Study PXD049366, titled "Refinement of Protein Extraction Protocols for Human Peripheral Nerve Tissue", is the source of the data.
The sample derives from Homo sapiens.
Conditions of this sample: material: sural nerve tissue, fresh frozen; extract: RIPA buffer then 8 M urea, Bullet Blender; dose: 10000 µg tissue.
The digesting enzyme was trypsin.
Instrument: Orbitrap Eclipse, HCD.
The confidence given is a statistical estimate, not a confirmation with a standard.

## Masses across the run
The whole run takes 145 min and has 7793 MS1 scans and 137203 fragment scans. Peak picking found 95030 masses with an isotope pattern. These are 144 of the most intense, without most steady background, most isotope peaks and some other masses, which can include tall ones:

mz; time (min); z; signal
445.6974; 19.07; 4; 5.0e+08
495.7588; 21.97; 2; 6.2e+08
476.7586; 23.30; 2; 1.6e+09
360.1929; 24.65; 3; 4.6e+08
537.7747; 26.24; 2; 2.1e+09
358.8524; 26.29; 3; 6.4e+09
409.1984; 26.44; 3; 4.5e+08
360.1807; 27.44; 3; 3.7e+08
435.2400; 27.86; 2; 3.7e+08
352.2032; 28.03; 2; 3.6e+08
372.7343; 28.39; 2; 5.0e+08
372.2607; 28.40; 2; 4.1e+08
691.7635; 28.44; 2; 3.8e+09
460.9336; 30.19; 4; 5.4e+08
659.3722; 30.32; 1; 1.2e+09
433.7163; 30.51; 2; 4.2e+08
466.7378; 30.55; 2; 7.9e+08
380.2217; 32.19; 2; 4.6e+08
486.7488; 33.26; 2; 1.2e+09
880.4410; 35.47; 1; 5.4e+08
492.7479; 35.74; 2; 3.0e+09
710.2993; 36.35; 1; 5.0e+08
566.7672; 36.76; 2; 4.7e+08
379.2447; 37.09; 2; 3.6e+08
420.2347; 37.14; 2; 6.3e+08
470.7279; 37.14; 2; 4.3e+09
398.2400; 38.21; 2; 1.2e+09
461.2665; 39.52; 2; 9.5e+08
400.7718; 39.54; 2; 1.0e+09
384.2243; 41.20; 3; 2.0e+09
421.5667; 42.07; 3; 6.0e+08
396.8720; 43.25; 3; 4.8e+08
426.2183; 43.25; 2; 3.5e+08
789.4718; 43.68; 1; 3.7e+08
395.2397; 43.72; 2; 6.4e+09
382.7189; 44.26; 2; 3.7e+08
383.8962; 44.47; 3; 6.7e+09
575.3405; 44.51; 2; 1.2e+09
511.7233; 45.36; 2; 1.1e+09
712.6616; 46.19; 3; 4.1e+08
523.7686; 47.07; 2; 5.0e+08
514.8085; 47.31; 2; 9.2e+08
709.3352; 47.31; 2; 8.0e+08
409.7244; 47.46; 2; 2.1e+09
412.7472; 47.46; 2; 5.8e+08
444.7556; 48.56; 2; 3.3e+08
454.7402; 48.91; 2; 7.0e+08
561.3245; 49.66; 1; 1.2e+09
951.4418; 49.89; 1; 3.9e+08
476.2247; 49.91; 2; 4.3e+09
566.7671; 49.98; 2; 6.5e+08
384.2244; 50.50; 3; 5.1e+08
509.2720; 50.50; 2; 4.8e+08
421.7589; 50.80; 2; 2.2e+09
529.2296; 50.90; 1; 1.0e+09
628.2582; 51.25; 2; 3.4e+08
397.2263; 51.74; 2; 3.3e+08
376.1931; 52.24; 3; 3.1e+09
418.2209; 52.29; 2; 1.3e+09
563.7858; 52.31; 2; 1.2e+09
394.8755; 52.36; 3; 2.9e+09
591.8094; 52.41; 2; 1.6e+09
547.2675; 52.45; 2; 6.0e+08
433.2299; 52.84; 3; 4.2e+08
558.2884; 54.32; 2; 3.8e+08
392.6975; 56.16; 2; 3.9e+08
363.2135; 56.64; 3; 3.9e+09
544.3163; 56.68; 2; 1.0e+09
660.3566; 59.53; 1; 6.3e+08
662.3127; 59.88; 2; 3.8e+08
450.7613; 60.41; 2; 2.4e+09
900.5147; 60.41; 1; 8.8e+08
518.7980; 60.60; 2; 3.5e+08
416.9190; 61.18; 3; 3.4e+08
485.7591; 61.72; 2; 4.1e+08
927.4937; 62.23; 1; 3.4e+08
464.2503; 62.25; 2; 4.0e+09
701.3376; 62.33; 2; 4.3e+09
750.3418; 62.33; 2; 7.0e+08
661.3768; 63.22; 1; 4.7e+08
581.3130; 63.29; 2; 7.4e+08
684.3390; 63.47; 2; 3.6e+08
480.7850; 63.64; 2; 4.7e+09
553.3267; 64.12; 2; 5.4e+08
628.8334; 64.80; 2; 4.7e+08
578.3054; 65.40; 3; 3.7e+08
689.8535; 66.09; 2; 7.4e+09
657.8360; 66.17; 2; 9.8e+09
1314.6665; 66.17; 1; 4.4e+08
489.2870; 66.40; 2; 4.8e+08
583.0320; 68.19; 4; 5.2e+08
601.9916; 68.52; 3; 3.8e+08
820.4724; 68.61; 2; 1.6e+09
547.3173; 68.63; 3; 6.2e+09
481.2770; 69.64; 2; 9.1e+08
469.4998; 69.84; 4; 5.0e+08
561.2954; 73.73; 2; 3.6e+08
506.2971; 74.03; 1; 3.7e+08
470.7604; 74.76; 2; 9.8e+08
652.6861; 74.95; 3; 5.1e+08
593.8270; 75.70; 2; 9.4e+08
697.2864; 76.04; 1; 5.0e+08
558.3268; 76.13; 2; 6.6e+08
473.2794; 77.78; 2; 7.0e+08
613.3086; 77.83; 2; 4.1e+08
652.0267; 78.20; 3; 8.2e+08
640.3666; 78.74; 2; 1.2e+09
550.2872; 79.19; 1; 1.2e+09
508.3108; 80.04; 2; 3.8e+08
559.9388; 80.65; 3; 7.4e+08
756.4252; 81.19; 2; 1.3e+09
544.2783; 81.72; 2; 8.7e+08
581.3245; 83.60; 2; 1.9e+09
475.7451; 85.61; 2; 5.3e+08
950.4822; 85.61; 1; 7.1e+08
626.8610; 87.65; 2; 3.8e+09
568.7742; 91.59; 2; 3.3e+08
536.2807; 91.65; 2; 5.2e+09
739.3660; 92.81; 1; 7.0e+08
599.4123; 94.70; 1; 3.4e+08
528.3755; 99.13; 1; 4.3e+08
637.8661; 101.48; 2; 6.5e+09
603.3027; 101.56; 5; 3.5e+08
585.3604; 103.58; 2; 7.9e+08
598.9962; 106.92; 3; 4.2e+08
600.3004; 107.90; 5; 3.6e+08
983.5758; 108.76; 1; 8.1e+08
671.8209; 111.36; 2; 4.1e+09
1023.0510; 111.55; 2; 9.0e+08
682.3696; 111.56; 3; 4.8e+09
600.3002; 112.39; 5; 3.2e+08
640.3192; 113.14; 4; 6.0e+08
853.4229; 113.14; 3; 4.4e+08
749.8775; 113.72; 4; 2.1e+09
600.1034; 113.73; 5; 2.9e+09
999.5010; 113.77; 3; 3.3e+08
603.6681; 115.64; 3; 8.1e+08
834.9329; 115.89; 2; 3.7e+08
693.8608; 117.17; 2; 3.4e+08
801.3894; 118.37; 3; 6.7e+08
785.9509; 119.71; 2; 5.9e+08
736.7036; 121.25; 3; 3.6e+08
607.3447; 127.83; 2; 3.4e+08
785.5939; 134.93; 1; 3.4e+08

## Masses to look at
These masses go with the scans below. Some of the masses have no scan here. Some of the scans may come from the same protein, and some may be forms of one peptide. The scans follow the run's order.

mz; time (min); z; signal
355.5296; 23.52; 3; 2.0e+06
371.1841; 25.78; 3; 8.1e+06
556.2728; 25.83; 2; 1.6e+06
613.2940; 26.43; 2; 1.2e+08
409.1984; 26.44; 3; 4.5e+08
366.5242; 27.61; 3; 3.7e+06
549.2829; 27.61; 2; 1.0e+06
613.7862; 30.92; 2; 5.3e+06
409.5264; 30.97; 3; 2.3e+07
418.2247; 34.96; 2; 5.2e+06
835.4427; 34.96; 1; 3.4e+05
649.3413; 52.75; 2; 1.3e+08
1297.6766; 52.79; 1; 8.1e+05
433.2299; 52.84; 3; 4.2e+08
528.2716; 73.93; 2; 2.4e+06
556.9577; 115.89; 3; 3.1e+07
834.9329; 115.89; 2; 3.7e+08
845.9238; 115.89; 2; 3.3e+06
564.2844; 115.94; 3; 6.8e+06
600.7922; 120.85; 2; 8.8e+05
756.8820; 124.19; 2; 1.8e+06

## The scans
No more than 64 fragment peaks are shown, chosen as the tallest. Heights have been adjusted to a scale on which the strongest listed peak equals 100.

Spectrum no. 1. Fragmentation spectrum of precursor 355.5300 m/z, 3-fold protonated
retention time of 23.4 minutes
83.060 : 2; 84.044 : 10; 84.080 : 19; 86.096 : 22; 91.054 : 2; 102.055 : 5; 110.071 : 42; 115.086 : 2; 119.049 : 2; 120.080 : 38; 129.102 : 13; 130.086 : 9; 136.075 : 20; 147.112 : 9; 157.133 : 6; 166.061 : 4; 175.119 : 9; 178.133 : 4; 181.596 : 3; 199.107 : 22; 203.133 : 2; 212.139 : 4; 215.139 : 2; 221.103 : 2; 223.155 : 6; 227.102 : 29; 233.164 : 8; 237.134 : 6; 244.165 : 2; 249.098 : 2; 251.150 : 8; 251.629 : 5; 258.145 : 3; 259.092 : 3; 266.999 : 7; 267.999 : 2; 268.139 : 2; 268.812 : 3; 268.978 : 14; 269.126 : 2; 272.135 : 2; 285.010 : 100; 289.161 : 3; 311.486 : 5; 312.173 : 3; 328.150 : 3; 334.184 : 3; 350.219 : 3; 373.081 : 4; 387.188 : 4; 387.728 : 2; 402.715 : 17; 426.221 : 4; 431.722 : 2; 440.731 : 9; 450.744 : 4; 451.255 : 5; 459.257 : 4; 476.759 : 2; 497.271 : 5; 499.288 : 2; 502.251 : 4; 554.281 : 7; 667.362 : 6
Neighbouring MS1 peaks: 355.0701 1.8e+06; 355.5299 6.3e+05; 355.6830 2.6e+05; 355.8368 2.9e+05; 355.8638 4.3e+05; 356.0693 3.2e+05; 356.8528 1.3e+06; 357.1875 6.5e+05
Fragment matches:
m/z 175.12: y1 +R
m/z 289.16: y2 +N
m/z 426.22: y3 +H
m/z 554.28: y4 +Q
m/z 667.36: y5 +L
m/z 334.18: y5++
m/z 402.72: y6++ +H
m/z 268.81: y6+++
m/z 459.26: y7++ +I
m/z 272.14: y2-NH3
m/z 269.13: y4-NH3++
m/z 450.74: y7-NH3++
m/z 233.16: a2
m/z 84.04: Q-NH3 immonium
m/z 86.10: L/I immonium
m/z 110.07: H immonium
m/z 120.08: F immonium
Candidate sequences:
- FIHLQHNR, probability 98%
Source protein: Lumican (LUM, P51884)

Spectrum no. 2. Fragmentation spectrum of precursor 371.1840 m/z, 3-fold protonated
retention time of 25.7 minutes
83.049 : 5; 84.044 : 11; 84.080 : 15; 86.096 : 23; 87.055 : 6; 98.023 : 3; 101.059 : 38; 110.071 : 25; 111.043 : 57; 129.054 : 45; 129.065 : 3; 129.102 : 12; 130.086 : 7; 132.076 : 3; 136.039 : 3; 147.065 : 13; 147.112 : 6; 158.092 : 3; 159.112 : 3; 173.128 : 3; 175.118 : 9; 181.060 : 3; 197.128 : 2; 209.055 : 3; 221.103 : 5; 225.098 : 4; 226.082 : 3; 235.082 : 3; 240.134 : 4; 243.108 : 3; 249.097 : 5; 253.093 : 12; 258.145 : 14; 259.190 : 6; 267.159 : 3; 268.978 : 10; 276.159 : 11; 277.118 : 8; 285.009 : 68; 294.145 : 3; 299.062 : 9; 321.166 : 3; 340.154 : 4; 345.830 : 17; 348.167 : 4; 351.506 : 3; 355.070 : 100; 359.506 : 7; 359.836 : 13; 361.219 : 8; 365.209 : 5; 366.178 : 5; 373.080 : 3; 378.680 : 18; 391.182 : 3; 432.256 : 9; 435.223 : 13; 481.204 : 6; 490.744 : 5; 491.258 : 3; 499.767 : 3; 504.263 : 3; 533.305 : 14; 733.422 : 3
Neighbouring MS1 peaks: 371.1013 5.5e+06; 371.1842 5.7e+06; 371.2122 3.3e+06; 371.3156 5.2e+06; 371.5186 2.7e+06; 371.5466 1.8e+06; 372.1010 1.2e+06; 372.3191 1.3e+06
Fragment matches:
m/z 147.11: y1 +K
m/z 276.16: y2 +E
m/z 391.18: y3 +D
m/z 504.26: y4 +I
m/z 321.17: y5++ +H
m/z 378.68: y6++ +D
m/z 435.22: y7++ +I
m/z 243.11: b2 +NQ
m/z 129.10: y1-H2O
m/z 130.09: y1-NH3
m/z 258.15: y2-H2O
m/z 490.74: y8-NH3++
m/z 225.10: b2-H2O
m/z 226.08: b2-NH3
m/z 87.06: a1
m/z 366.18: internal-IDH
m/z 481.20: internal-DHID
m/z 84.04: E-H2O immonium
m/z 84.08: K-NH3 immonium
m/z 86.10: L/I immonium
m/z 110.07: H immonium
Candidate sequences:
- NQIDHIDEK, probability 99%
Source protein: Lumican (LUM, P51884)

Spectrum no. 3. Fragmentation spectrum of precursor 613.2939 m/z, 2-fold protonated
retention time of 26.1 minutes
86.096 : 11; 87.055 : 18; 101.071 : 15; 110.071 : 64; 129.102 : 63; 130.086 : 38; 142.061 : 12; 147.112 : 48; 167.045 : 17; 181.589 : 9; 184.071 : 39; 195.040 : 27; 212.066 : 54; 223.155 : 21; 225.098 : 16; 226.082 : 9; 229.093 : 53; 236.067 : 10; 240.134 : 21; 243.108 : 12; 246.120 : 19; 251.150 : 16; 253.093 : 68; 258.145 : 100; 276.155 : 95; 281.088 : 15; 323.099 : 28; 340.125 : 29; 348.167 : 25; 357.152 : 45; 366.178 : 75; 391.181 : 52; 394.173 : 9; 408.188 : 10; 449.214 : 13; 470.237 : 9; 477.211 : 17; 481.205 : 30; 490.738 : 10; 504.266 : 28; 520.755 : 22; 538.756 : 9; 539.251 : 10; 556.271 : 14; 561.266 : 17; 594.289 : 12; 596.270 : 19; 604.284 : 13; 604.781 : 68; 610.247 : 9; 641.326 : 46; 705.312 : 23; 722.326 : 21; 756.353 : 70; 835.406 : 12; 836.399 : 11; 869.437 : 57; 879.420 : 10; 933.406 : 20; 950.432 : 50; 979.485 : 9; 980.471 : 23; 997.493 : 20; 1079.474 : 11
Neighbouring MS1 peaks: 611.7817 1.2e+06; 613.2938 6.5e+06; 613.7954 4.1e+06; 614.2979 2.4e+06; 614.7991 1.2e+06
Compared with scan 2, this peptide measures about 114.04 Da heavier. The peaks in common include scan 2's y1, y2, y3 and y4. Shifted by that mass: that scan's b2 to 357.15 (b3 here).
Fragment matches:
m/z 147.11: y1 +K
m/z 276.16: y2 +E
m/z 391.18: y3 +D
m/z 504.27: y4 +I
m/z 641.33: y5 +H
m/z 756.35: y6 +D
m/z 869.44: y7 +I
m/z 997.49: y8 +Q
m/z 556.27: y9++ +N
m/z 229.09: b2 +NN
m/z 357.15: b3 +Q
m/z 470.24: b4 +I
m/z 722.33: b6 +DH
m/z 835.41: b7 +I
m/z 950.43: b8 +D
m/z 1079.47: b9 +E
m/z 129.10: y1-H2O
m/z 130.09: y1-NH3
m/z 258.15: y2-H2O
m/z 979.49: y8-H2O
m/z 980.47: y8-NH3
m/z 490.74: y8-NH3++
m/z 212.07: b2-NH3
m/z 340.13: b3-NH3
m/z 933.41: b8-NH3
m/z 87.06: a1
m/z 604.28: parent-H2O++
m/z 604.78: parent-NH3++
m/z 223.16: internal-HI-CO
m/z 225.10: internal-DH-CO
m/z 243.11: internal-NQ
m/z 251.15: internal-HI
m/z 253.09: internal-DH
m/z 366.18: internal-IDH
m/z 481.21: internal-DHID
m/z 86.10: L/I immonium
m/z 101.07: Q immonium
m/z 110.07: H immonium
Candidate sequences:
- NNQIDHIDEK, probability 99%
Source protein: Lumican (LUM, P51884)

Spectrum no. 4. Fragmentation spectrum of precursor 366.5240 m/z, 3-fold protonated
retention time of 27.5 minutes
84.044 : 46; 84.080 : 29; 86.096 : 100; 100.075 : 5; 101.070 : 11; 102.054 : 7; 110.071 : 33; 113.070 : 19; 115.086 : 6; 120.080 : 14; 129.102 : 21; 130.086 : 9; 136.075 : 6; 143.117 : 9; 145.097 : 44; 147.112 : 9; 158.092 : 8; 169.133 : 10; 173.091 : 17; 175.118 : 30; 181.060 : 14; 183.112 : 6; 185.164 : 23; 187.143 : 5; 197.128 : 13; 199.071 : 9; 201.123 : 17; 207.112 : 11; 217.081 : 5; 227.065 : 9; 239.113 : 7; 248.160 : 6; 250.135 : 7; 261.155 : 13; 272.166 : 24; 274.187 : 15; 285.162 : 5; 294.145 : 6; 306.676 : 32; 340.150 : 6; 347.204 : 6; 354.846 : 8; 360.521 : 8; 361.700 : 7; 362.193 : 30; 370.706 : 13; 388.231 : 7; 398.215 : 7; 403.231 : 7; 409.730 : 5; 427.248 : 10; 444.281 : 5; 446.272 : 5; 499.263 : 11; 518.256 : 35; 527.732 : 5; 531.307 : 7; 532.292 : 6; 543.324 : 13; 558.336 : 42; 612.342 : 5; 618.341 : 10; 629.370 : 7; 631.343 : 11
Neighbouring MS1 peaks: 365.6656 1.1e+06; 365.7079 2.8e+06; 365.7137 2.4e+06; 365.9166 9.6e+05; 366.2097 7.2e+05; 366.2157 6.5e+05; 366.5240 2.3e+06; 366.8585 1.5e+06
Fragment matches:
m/z 147.11: y1 +K
m/z 261.16: y2 +N
m/z 398.22: y3 +H
m/z 499.26: y4 +T
m/z 250.14: y4++
m/z 612.34: y5 +L
m/z 306.68: y5++
m/z 370.71: y6++ +Q
m/z 427.25: y7++ +L
m/z 129.10: y1-H2O
m/z 130.09: y1-NH3
m/z 361.70: y6-H2O++
m/z 362.19: y6-NH3++
m/z 227.07: b2-H2O
m/z 340.15: b3-H2O
m/z 102.05: a1
m/z 217.08: a2
m/z 360.52: parent-H2O+++
m/z 84.04: E-H2O immonium
m/z 84.08: K-NH3 immonium
m/z 86.10: L/I immonium
m/z 101.07: Q immonium
m/z 110.07: H immonium
Candidate sequences:
- EDLQLTHNK, probability 99%
Source protein: Lumican (LUM, P51884)

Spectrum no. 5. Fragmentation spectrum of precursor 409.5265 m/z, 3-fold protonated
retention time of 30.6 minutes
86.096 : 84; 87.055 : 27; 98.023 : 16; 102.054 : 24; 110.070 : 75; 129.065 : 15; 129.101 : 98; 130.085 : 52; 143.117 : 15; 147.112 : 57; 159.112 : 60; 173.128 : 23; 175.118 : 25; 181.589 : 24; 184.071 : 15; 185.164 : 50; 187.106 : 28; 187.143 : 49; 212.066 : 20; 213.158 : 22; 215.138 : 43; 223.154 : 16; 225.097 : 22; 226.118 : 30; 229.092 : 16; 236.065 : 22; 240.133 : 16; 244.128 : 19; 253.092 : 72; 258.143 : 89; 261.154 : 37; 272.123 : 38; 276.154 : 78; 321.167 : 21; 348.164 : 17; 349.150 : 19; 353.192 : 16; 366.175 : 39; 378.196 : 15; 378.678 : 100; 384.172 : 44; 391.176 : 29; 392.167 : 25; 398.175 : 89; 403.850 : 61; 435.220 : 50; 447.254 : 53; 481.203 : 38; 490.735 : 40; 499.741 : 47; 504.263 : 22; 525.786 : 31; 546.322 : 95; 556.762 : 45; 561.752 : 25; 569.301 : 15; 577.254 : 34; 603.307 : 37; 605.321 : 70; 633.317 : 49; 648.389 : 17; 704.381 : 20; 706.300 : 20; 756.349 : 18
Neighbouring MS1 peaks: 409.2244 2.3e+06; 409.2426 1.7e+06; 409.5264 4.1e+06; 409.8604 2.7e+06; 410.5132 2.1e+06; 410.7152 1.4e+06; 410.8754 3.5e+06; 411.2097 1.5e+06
Compared with scan 3, the neutral mass is about 0.98 Da heavier. The peaks in common include scan 3's b2, y1, y2, y3, y4 and y6. Moved by the same mass, divided by the ion's charge: that scan's y9++ to 556.76.
Fragment matches:
m/z 147.11: y1 +K
m/z 276.15: y2 +E
m/z 391.18: y3 +D
m/z 504.26: y4 +I
m/z 321.17: y5++ +H
m/z 756.35: y6 +D
m/z 378.68: y6++
m/z 435.22: y7++ +I
m/z 499.74: y8++ +Q(+0.98)
m/z 556.76: y9++ +N
m/z 229.09: b2 +NN
m/z 129.10: y1-H2O
m/z 130.09: y1-NH3
m/z 258.14: y2-H2O
m/z 490.74: y8-H2O++
m/z 212.07: b2-NH3
m/z 87.06: a1
m/z 403.85: parent-NH3+++
m/z 366.18: internal-IDH
m/z 481.20: internal-DHID
m/z 86.10: L/I immonium
m/z 102.05: E immonium
m/z 110.07: H immonium
Candidate sequences:
- NNQ(+0.98)IDHIDEK, probability 98%
Source protein: Lumican (LUM, P51884)

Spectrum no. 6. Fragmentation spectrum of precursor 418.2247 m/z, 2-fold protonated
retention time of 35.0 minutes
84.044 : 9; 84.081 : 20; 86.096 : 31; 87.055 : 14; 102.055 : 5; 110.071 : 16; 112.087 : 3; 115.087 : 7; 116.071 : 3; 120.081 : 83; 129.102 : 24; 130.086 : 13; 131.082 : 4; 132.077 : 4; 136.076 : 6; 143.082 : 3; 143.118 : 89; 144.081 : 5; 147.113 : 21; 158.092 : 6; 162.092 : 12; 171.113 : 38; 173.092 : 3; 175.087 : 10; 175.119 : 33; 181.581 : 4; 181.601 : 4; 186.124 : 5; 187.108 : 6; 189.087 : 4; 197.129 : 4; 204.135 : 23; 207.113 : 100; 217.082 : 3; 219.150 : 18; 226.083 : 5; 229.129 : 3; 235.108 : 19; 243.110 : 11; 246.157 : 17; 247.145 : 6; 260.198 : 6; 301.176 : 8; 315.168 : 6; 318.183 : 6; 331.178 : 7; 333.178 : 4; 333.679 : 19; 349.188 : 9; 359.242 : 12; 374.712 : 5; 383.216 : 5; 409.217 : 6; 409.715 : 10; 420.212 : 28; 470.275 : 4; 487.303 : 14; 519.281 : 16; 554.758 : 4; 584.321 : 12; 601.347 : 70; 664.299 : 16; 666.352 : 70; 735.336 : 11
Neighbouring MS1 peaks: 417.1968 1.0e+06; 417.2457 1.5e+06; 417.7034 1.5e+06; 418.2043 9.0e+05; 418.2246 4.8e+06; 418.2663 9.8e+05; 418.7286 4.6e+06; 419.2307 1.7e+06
Fragment matches:
m/z 175.12: y1 +R
m/z 246.16: y2 +A
m/z 359.24: y3 +I
m/z 487.30: y4 +Q
m/z 601.35: y5 +N
m/z 301.18: y5++
m/z 374.71: y6++ +F
m/z 235.11: b2 +SF
m/z 158.09: y1-NH3
m/z 229.13: y2-NH3
m/z 470.28: y4-NH3
m/z 584.32: y5-NH3
m/z 207.11: a2
m/z 409.22: parent-H2O++
m/z 409.72: parent-NH3++
m/z 243.11: internal-NQ
m/z 84.04: Q-NH3 immonium
m/z 86.10: L/I immonium
m/z 87.06: N immonium
m/z 112.09: R-NH3 immonium
m/z 120.08: F immonium
Candidate sequences:
- SFNQIAR, probability 99%
Source protein: Lumican (LUM, P51884)

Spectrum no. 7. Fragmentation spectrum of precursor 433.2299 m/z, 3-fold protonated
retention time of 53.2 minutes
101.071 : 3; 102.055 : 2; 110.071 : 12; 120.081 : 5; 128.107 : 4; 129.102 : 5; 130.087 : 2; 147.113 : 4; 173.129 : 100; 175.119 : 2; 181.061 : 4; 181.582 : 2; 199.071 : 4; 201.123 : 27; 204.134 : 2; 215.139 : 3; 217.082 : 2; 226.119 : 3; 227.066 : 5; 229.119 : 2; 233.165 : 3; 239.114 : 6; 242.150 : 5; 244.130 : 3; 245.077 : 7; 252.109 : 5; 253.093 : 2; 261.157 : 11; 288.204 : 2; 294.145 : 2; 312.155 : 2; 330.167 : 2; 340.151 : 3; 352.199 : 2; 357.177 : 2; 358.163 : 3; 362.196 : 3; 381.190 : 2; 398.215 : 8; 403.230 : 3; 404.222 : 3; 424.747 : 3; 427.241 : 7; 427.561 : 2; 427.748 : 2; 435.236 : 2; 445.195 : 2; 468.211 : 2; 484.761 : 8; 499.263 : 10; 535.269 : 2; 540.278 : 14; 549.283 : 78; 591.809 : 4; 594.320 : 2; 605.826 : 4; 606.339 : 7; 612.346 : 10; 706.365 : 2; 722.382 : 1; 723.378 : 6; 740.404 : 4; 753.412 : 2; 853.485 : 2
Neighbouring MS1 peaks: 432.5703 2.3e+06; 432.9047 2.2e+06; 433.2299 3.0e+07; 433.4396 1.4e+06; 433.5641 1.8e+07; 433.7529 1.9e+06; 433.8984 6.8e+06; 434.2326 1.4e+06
Relative to scan 4, this peptide measures about 200.12 Da heavier. The peaks in common include that scan's y1, y2, y3, y4 and y5.
Fragment matches:
m/z 147.11: y1 +K
m/z 261.16: y2 +N
m/z 398.22: y3 +H
m/z 499.26: y4 +T
m/z 612.35: y5 +L
m/z 740.40: y6 +Q
m/z 853.49: y7 +L
m/z 484.76: y8++ +D
m/z 549.28: y9++ +E
m/z 605.83: y10++ +L
m/z 404.22: y10+++
m/z 201.12: b2 +SL
m/z 330.17: b3 +E
m/z 445.20: b4 +D
m/z 129.10: y1-H2O
m/z 130.09: y1-NH3
m/z 244.13: y2-NH3
m/z 381.19: y3-NH3
m/z 723.38: y6-NH3
m/z 362.20: y6-NH3++
m/z 540.28: y9-H2O++
m/z 312.16: b3-H2O
m/z 173.13: a2
m/z 215.14: internal-LT
m/z 217.08: internal-ED-CO
m/z 227.07: internal-ED-H2O
m/z 229.12: internal-DL
m/z 239.11: internal-TH
m/z 242.15: internal-LQ
m/z 245.08: internal-ED
m/z 252.11: internal-HN
m/z 340.15: internal-LED-H2O
m/z 352.20: internal-LTH
m/z 357.18: internal-DLQ
m/z 358.16: internal-LED
m/z 101.07: Q immonium
m/z 102.06: E immonium
m/z 110.07: H immonium
Candidate sequences:
- SLEDLQLTHNK, probability 99%
Source protein: Lumican (LUM, P51884)

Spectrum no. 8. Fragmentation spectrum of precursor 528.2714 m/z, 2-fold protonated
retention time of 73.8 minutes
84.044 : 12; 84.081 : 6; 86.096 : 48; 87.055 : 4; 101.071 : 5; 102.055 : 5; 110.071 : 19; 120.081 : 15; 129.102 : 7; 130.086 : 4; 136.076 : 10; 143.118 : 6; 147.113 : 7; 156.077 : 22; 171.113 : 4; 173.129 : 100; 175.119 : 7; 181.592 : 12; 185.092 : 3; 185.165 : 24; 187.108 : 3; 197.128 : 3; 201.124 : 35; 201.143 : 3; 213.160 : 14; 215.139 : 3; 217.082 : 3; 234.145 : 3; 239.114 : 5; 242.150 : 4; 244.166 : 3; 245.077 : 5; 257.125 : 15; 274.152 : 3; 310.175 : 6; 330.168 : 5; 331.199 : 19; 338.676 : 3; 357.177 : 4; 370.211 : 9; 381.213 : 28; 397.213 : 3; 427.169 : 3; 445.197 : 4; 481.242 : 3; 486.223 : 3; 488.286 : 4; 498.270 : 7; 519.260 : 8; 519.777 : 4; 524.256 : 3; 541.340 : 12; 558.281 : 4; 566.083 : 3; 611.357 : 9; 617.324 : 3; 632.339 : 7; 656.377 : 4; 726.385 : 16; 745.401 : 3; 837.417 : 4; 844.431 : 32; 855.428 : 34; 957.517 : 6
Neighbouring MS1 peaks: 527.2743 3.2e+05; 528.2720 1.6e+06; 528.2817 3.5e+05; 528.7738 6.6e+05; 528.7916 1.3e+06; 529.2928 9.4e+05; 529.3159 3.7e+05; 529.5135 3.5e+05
Against scan 7, the neutral mass is about 242.14 Da lighter. The peaks in common include that scan's b2, b3 and b4. Shifted by that mass: scan 7's y3 to 156.08 (y1 here), y4 to 257.13 (y2 here), y5 to 370.21 (y3 here), y6 to 498.27 (y4 here), y7 to 611.36 (y5 here).
Fragment matches:
m/z 156.08: y1 +H
m/z 257.13: y2 +T
m/z 370.21: y3 +L
m/z 498.27: y4 +Q
m/z 611.36: y5 +L
m/z 726.39: y6 +D
m/z 855.43: y7 +E
m/z 201.12: b2 +SL
m/z 330.17: b3 +E
m/z 445.20: b4 +D
m/z 558.28: b5 +L
m/z 239.11: y2-H2O
m/z 481.24: y4-NH3
m/z 837.42: y7-H2O
m/z 173.13: a2
m/z 197.13: internal-LT-H2O
m/z 215.14: internal-LT
m/z 217.08: internal-ED-CO
m/z 242.15: internal-LQ
m/z 245.08: internal-ED
m/z 357.18: internal-DLQ
m/z 486.22: internal-EDLQ
m/z 84.04: E-H2O immonium
m/z 86.10: L/I immonium
m/z 101.07: Q immonium
m/z 102.06: E immonium
m/z 110.07: H immonium
Candidate sequences:
- SLEDLQLTH, probability 99%
Source protein: Lumican (LUM, P51884)

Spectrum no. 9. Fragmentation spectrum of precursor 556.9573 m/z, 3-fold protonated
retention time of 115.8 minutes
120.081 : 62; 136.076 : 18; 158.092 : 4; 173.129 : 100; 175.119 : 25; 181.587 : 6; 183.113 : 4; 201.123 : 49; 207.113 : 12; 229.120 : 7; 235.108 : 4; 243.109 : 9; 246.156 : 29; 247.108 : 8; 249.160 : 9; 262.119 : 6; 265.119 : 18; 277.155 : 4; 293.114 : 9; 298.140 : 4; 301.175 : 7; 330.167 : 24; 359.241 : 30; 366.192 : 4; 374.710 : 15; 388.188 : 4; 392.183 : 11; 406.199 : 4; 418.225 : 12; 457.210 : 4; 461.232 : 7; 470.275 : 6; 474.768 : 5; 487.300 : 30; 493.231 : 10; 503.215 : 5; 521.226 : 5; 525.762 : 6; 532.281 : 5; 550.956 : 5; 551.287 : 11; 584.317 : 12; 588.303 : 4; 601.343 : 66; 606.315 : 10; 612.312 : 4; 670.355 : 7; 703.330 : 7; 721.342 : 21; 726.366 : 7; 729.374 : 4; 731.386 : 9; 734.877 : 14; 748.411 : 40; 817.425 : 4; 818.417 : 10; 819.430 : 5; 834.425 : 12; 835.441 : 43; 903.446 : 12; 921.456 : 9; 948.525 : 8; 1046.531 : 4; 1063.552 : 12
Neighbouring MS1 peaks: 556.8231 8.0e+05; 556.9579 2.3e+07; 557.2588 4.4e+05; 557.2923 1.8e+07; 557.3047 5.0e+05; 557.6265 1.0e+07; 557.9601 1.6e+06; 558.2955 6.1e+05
Relative to scan 6, the neutral mass is about 833.42 Da heavier. The peaks in common include that scan's y1, y2, y3, y4, y5, y5++ and y6++.
Fragment matches:
m/z 175.12: y1 +R
m/z 246.16: y2 +A
m/z 359.24: y3 +I
m/z 487.30: y4 +Q
m/z 601.34: y5 +N
m/z 301.18: y5++
m/z 748.41: y6 +F
m/z 374.71: y6++
m/z 835.44: y7 +S
m/z 418.23: y7++
m/z 948.53: y8 +L
m/z 474.77: y8++
m/z 1063.55: y9 +D
m/z 532.28: y9++
m/z 670.36: y11++ +YL
m/z 734.88: y12++ +E
m/z 201.12: b2 +SL
m/z 330.17: b3 +E
m/z 493.23: b4 +Y
m/z 606.32: b5 +L
m/z 721.34: b6 +D
m/z 834.43: b7 +L
m/z 921.46: b8 +S
m/z 158.09: y1-NH3
m/z 470.28: y4-NH3
m/z 584.32: y5-NH3
m/z 731.39: y6-NH3
m/z 366.19: y6-NH3++
m/z 817.43: y7-H2O
m/z 818.42: y7-NH3
m/z 1046.53: y9-NH3
m/z 726.37: y12-NH3++
m/z 183.11: b2-H2O
m/z 588.30: b5-H2O
m/z 703.33: b6-H2O
m/z 903.45: b8-H2O
m/z 173.13: a2
m/z 550.96: parent-H2O+++
m/z 551.29: parent-NH3+++
m/z 207.11: internal-SF-CO
m/z 229.12: internal-LD
m/z 235.11: internal-SF
m/z 243.11: internal-NQ
m/z 249.16: internal-YL-CO
m/z 262.12: internal-FN
m/z 265.12: internal-EY-CO
m/z 277.16: internal-YL
m/z 293.11: internal-EY
m/z 388.19: internal-LEY-H2O
m/z 392.18: internal-YLD
m/z 406.20: internal-LEY
m/z 521.23: internal-EYLD
m/z 120.08: F immonium
m/z 136.08: Y immonium
Candidate sequences:
- SLEYLDLSFNQIAR, probability 99%
Source protein: Lumican (LUM, P51884)

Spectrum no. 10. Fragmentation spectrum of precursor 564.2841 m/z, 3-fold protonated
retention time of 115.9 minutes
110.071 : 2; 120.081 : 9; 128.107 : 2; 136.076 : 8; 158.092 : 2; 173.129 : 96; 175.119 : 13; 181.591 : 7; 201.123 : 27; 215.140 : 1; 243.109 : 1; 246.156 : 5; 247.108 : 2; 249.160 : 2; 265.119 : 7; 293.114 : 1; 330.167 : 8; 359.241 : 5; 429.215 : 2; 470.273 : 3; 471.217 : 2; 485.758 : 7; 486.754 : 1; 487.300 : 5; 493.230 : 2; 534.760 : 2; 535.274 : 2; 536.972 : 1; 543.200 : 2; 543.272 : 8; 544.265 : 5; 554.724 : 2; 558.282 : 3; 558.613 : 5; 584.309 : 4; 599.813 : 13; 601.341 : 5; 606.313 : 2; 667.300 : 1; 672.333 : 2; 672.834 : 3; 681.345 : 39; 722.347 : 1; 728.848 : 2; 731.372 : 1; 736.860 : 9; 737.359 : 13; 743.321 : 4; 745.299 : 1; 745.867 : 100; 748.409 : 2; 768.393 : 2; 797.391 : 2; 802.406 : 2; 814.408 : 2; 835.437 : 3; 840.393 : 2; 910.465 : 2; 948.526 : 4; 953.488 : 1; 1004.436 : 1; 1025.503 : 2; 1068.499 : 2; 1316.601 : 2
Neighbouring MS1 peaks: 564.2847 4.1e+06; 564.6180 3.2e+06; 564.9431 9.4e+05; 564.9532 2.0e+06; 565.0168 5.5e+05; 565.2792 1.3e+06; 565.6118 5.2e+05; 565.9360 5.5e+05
Relative to scan 9, this peptide measures about 21.98 Da heavier. The peaks in common include that scan's y1, y2, y3, y4, y5, y6, y7 and y8. Moved by the same mass, divided by the ion's charge: scan 9's b6 to 743.32, y9++ to 543.27, y11++ to 681.35, y12++ to 745.87.
Fragment matches:
m/z 175.12: y1 +R
m/z 246.16: y2 +A
m/z 359.24: y3 +I
m/z 487.30: y4 +Q
m/z 601.34: y5 +N
m/z 748.41: y6 +F
m/z 835.44: y7 +S
m/z 948.53: y8 +L
m/z 543.27: y9++ +D(+21.98)
m/z 599.81: y10++ +L
m/z 681.35: y11++ +Y
m/z 745.87: y12++ +E
m/z 802.41: y13++ +L
m/z 535.27: y13+++
m/z 201.12: b2 +SL
m/z 330.17: b3 +E
m/z 493.23: b4 +Y
m/z 606.31: b5 +L
m/z 743.32: b6 +D(+21.98)
m/z 158.09: y1-NH3
m/z 470.27: y4-NH3
m/z 534.76: y9-NH3++
m/z 672.83: y11-NH3++
m/z 736.86: y12-H2O++
m/z 737.36: y12-NH3++
m/z 173.13: a2
m/z 558.28: parent-H2O+++
m/z 558.61: parent-NH3+++
m/z 243.11: internal-NQ
m/z 265.12: internal-EY-CO
m/z 293.11: internal-EY
m/z 120.08: F immonium
m/z 136.08: Y immonium
Candidate sequences:
- SLEYLDLSFNQIAR with a sodium ion in place of a proton (+21.982 Da) (unlocalised), probability 90%
Source protein: Lumican (LUM, P51884)

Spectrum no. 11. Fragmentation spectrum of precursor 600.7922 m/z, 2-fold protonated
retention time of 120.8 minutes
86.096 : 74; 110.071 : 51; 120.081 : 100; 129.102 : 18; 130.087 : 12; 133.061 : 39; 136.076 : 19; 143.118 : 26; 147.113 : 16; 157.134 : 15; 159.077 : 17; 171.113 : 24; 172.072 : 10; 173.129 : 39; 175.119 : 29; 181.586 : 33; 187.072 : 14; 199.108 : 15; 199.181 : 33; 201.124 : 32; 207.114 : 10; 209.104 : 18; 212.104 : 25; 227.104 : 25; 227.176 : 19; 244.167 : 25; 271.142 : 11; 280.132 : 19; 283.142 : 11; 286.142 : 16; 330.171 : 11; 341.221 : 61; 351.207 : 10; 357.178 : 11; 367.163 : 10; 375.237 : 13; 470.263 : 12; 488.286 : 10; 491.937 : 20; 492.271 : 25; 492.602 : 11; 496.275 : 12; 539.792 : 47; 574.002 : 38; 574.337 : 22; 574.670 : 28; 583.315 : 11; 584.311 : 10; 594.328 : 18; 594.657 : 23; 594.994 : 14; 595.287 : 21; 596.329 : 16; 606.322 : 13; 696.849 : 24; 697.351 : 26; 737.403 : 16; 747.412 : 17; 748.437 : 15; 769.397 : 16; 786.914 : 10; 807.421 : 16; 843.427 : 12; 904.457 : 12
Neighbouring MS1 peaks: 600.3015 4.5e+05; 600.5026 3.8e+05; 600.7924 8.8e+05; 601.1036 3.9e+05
Relative to scan 9, this peptide measures about 468.28 Da lighter. Recurring here: scan 9's b2, b3 and b5. Moved by the same mass: that scan's y5 to 133.06 (y1 here), y6 to 280.13 (y2 here), y7 to 367.16 (y3 here).
Fragment matches:
m/z 133.06: y1 +N
m/z 280.13: y2 +F
m/z 367.16: y3 +S
m/z 595.29: y5 +DL
m/z 201.12: b2 +SL
m/z 330.17: b3 +E
m/z 606.32: b5 +YL
m/z 173.13: a2
m/z 86.10: L/I immonium
m/z 120.08: F immonium
m/z 136.08: Y immonium
Candidate sequences:
- SLEYLDLSFN, probability 70%
Source protein: Lumican (LUM, P51884), if the peptide is right

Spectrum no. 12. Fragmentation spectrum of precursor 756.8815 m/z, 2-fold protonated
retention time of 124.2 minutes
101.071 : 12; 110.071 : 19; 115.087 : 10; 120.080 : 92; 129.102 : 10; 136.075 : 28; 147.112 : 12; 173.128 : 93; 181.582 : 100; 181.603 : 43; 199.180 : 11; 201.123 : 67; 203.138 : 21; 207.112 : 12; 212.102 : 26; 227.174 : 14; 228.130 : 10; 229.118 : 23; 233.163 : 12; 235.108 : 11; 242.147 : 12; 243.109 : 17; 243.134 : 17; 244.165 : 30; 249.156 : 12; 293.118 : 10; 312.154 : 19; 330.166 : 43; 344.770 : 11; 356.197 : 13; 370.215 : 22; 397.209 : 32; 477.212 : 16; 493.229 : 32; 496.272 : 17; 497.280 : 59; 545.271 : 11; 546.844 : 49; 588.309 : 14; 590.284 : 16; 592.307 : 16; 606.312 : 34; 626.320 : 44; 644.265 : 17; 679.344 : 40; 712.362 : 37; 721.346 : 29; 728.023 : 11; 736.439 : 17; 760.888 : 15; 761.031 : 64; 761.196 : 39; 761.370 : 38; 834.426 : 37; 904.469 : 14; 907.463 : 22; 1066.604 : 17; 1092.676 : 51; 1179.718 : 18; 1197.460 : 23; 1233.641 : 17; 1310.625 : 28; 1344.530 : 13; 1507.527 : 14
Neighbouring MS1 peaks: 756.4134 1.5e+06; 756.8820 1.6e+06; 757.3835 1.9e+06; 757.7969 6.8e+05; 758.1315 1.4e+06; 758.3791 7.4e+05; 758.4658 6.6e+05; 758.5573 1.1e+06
Against scan 9, the neutral mass is about 156.10 Da lighter. Shared peaks include that scan's b2, b3, b4, b5, b6 and b7. Shifted by that mass: scan 9's y3 to 203.14 (y2 here), y6 to 592.31 (y5 here), y7 to 679.34 (y6 here), y9 to 907.46 (y8 here).
Fragment matches:
m/z 203.14: y2 +IA
m/z 592.31: y5 +FNQ
m/z 679.34: y6 +S
m/z 907.46: y8 +DL
m/z 201.12: b2 +SL
m/z 330.17: b3 +E
m/z 493.23: b4 +Y
m/z 606.31: b5 +L
m/z 721.35: b6 +D
m/z 834.43: b7 +L
m/z 1310.63: b11
m/z 312.15: b3-H2O
m/z 588.31: b5-H2O
m/z 173.13: a2
m/z 477.21: internal-SFNQ
m/z 101.07: Q immonium
m/z 120.08: F immonium
m/z 136.08: Y immonium
Candidate sequences:
- SLEYLDLSFNQIA, probability 99%
Source protein: Lumican (LUM, P51884)

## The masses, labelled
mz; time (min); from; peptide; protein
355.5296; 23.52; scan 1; FIHLQHNR; LUM
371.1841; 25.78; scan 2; NQIDHIDEK; LUM
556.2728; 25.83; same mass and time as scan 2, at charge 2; NQIDHIDEK; LUM
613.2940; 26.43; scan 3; NNQIDHIDEK; LUM
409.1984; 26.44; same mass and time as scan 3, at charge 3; NNQIDHIDEK; LUM
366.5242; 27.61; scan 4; EDLQLTHNK; LUM
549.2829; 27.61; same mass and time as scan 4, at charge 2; EDLQLTHNK; LUM
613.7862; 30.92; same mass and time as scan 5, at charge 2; NNQ(+0.98)IDHIDEK; LUM
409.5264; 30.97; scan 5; NNQ(+0.98)IDHIDEK; LUM
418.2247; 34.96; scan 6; SFNQIAR; LUM
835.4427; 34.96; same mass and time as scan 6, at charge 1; SFNQIAR; LUM
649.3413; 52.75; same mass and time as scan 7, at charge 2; SLEDLQLTHNK; LUM
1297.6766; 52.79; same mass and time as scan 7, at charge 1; SLEDLQLTHNK; LUM
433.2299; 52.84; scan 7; SLEDLQLTHNK; LUM
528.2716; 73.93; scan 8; SLEDLQLTH; LUM
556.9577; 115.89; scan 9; SLEYLDLSFNQIAR; LUM
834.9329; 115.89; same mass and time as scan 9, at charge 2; SLEYLDLSFNQIAR; LUM
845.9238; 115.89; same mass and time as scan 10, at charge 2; SLEYLDLSFNQIAR + a sodium ion in place of a proton (+21.982 Da) (site open); LUM
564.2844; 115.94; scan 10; SLEYLDLSFNQIAR and a sodium ion in place of a proton (+21.982 Da), position not fixed by the fragments; LUM
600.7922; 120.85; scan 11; SLEYLDLSFN (uncertain); LUM, if the peptide is right
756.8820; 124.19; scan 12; SLEYLDLSFNQIA; LUM

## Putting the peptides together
- Scans 1, 2, 3, 4, 5, 6, 7, 8, 9, 10 and 12: 9 peptides of Lumican (LUM, P51884). These scans cover residues 75-84, 138-148, 163-170 and 185-198 of its 338 residues. Scan 11 may belong here too.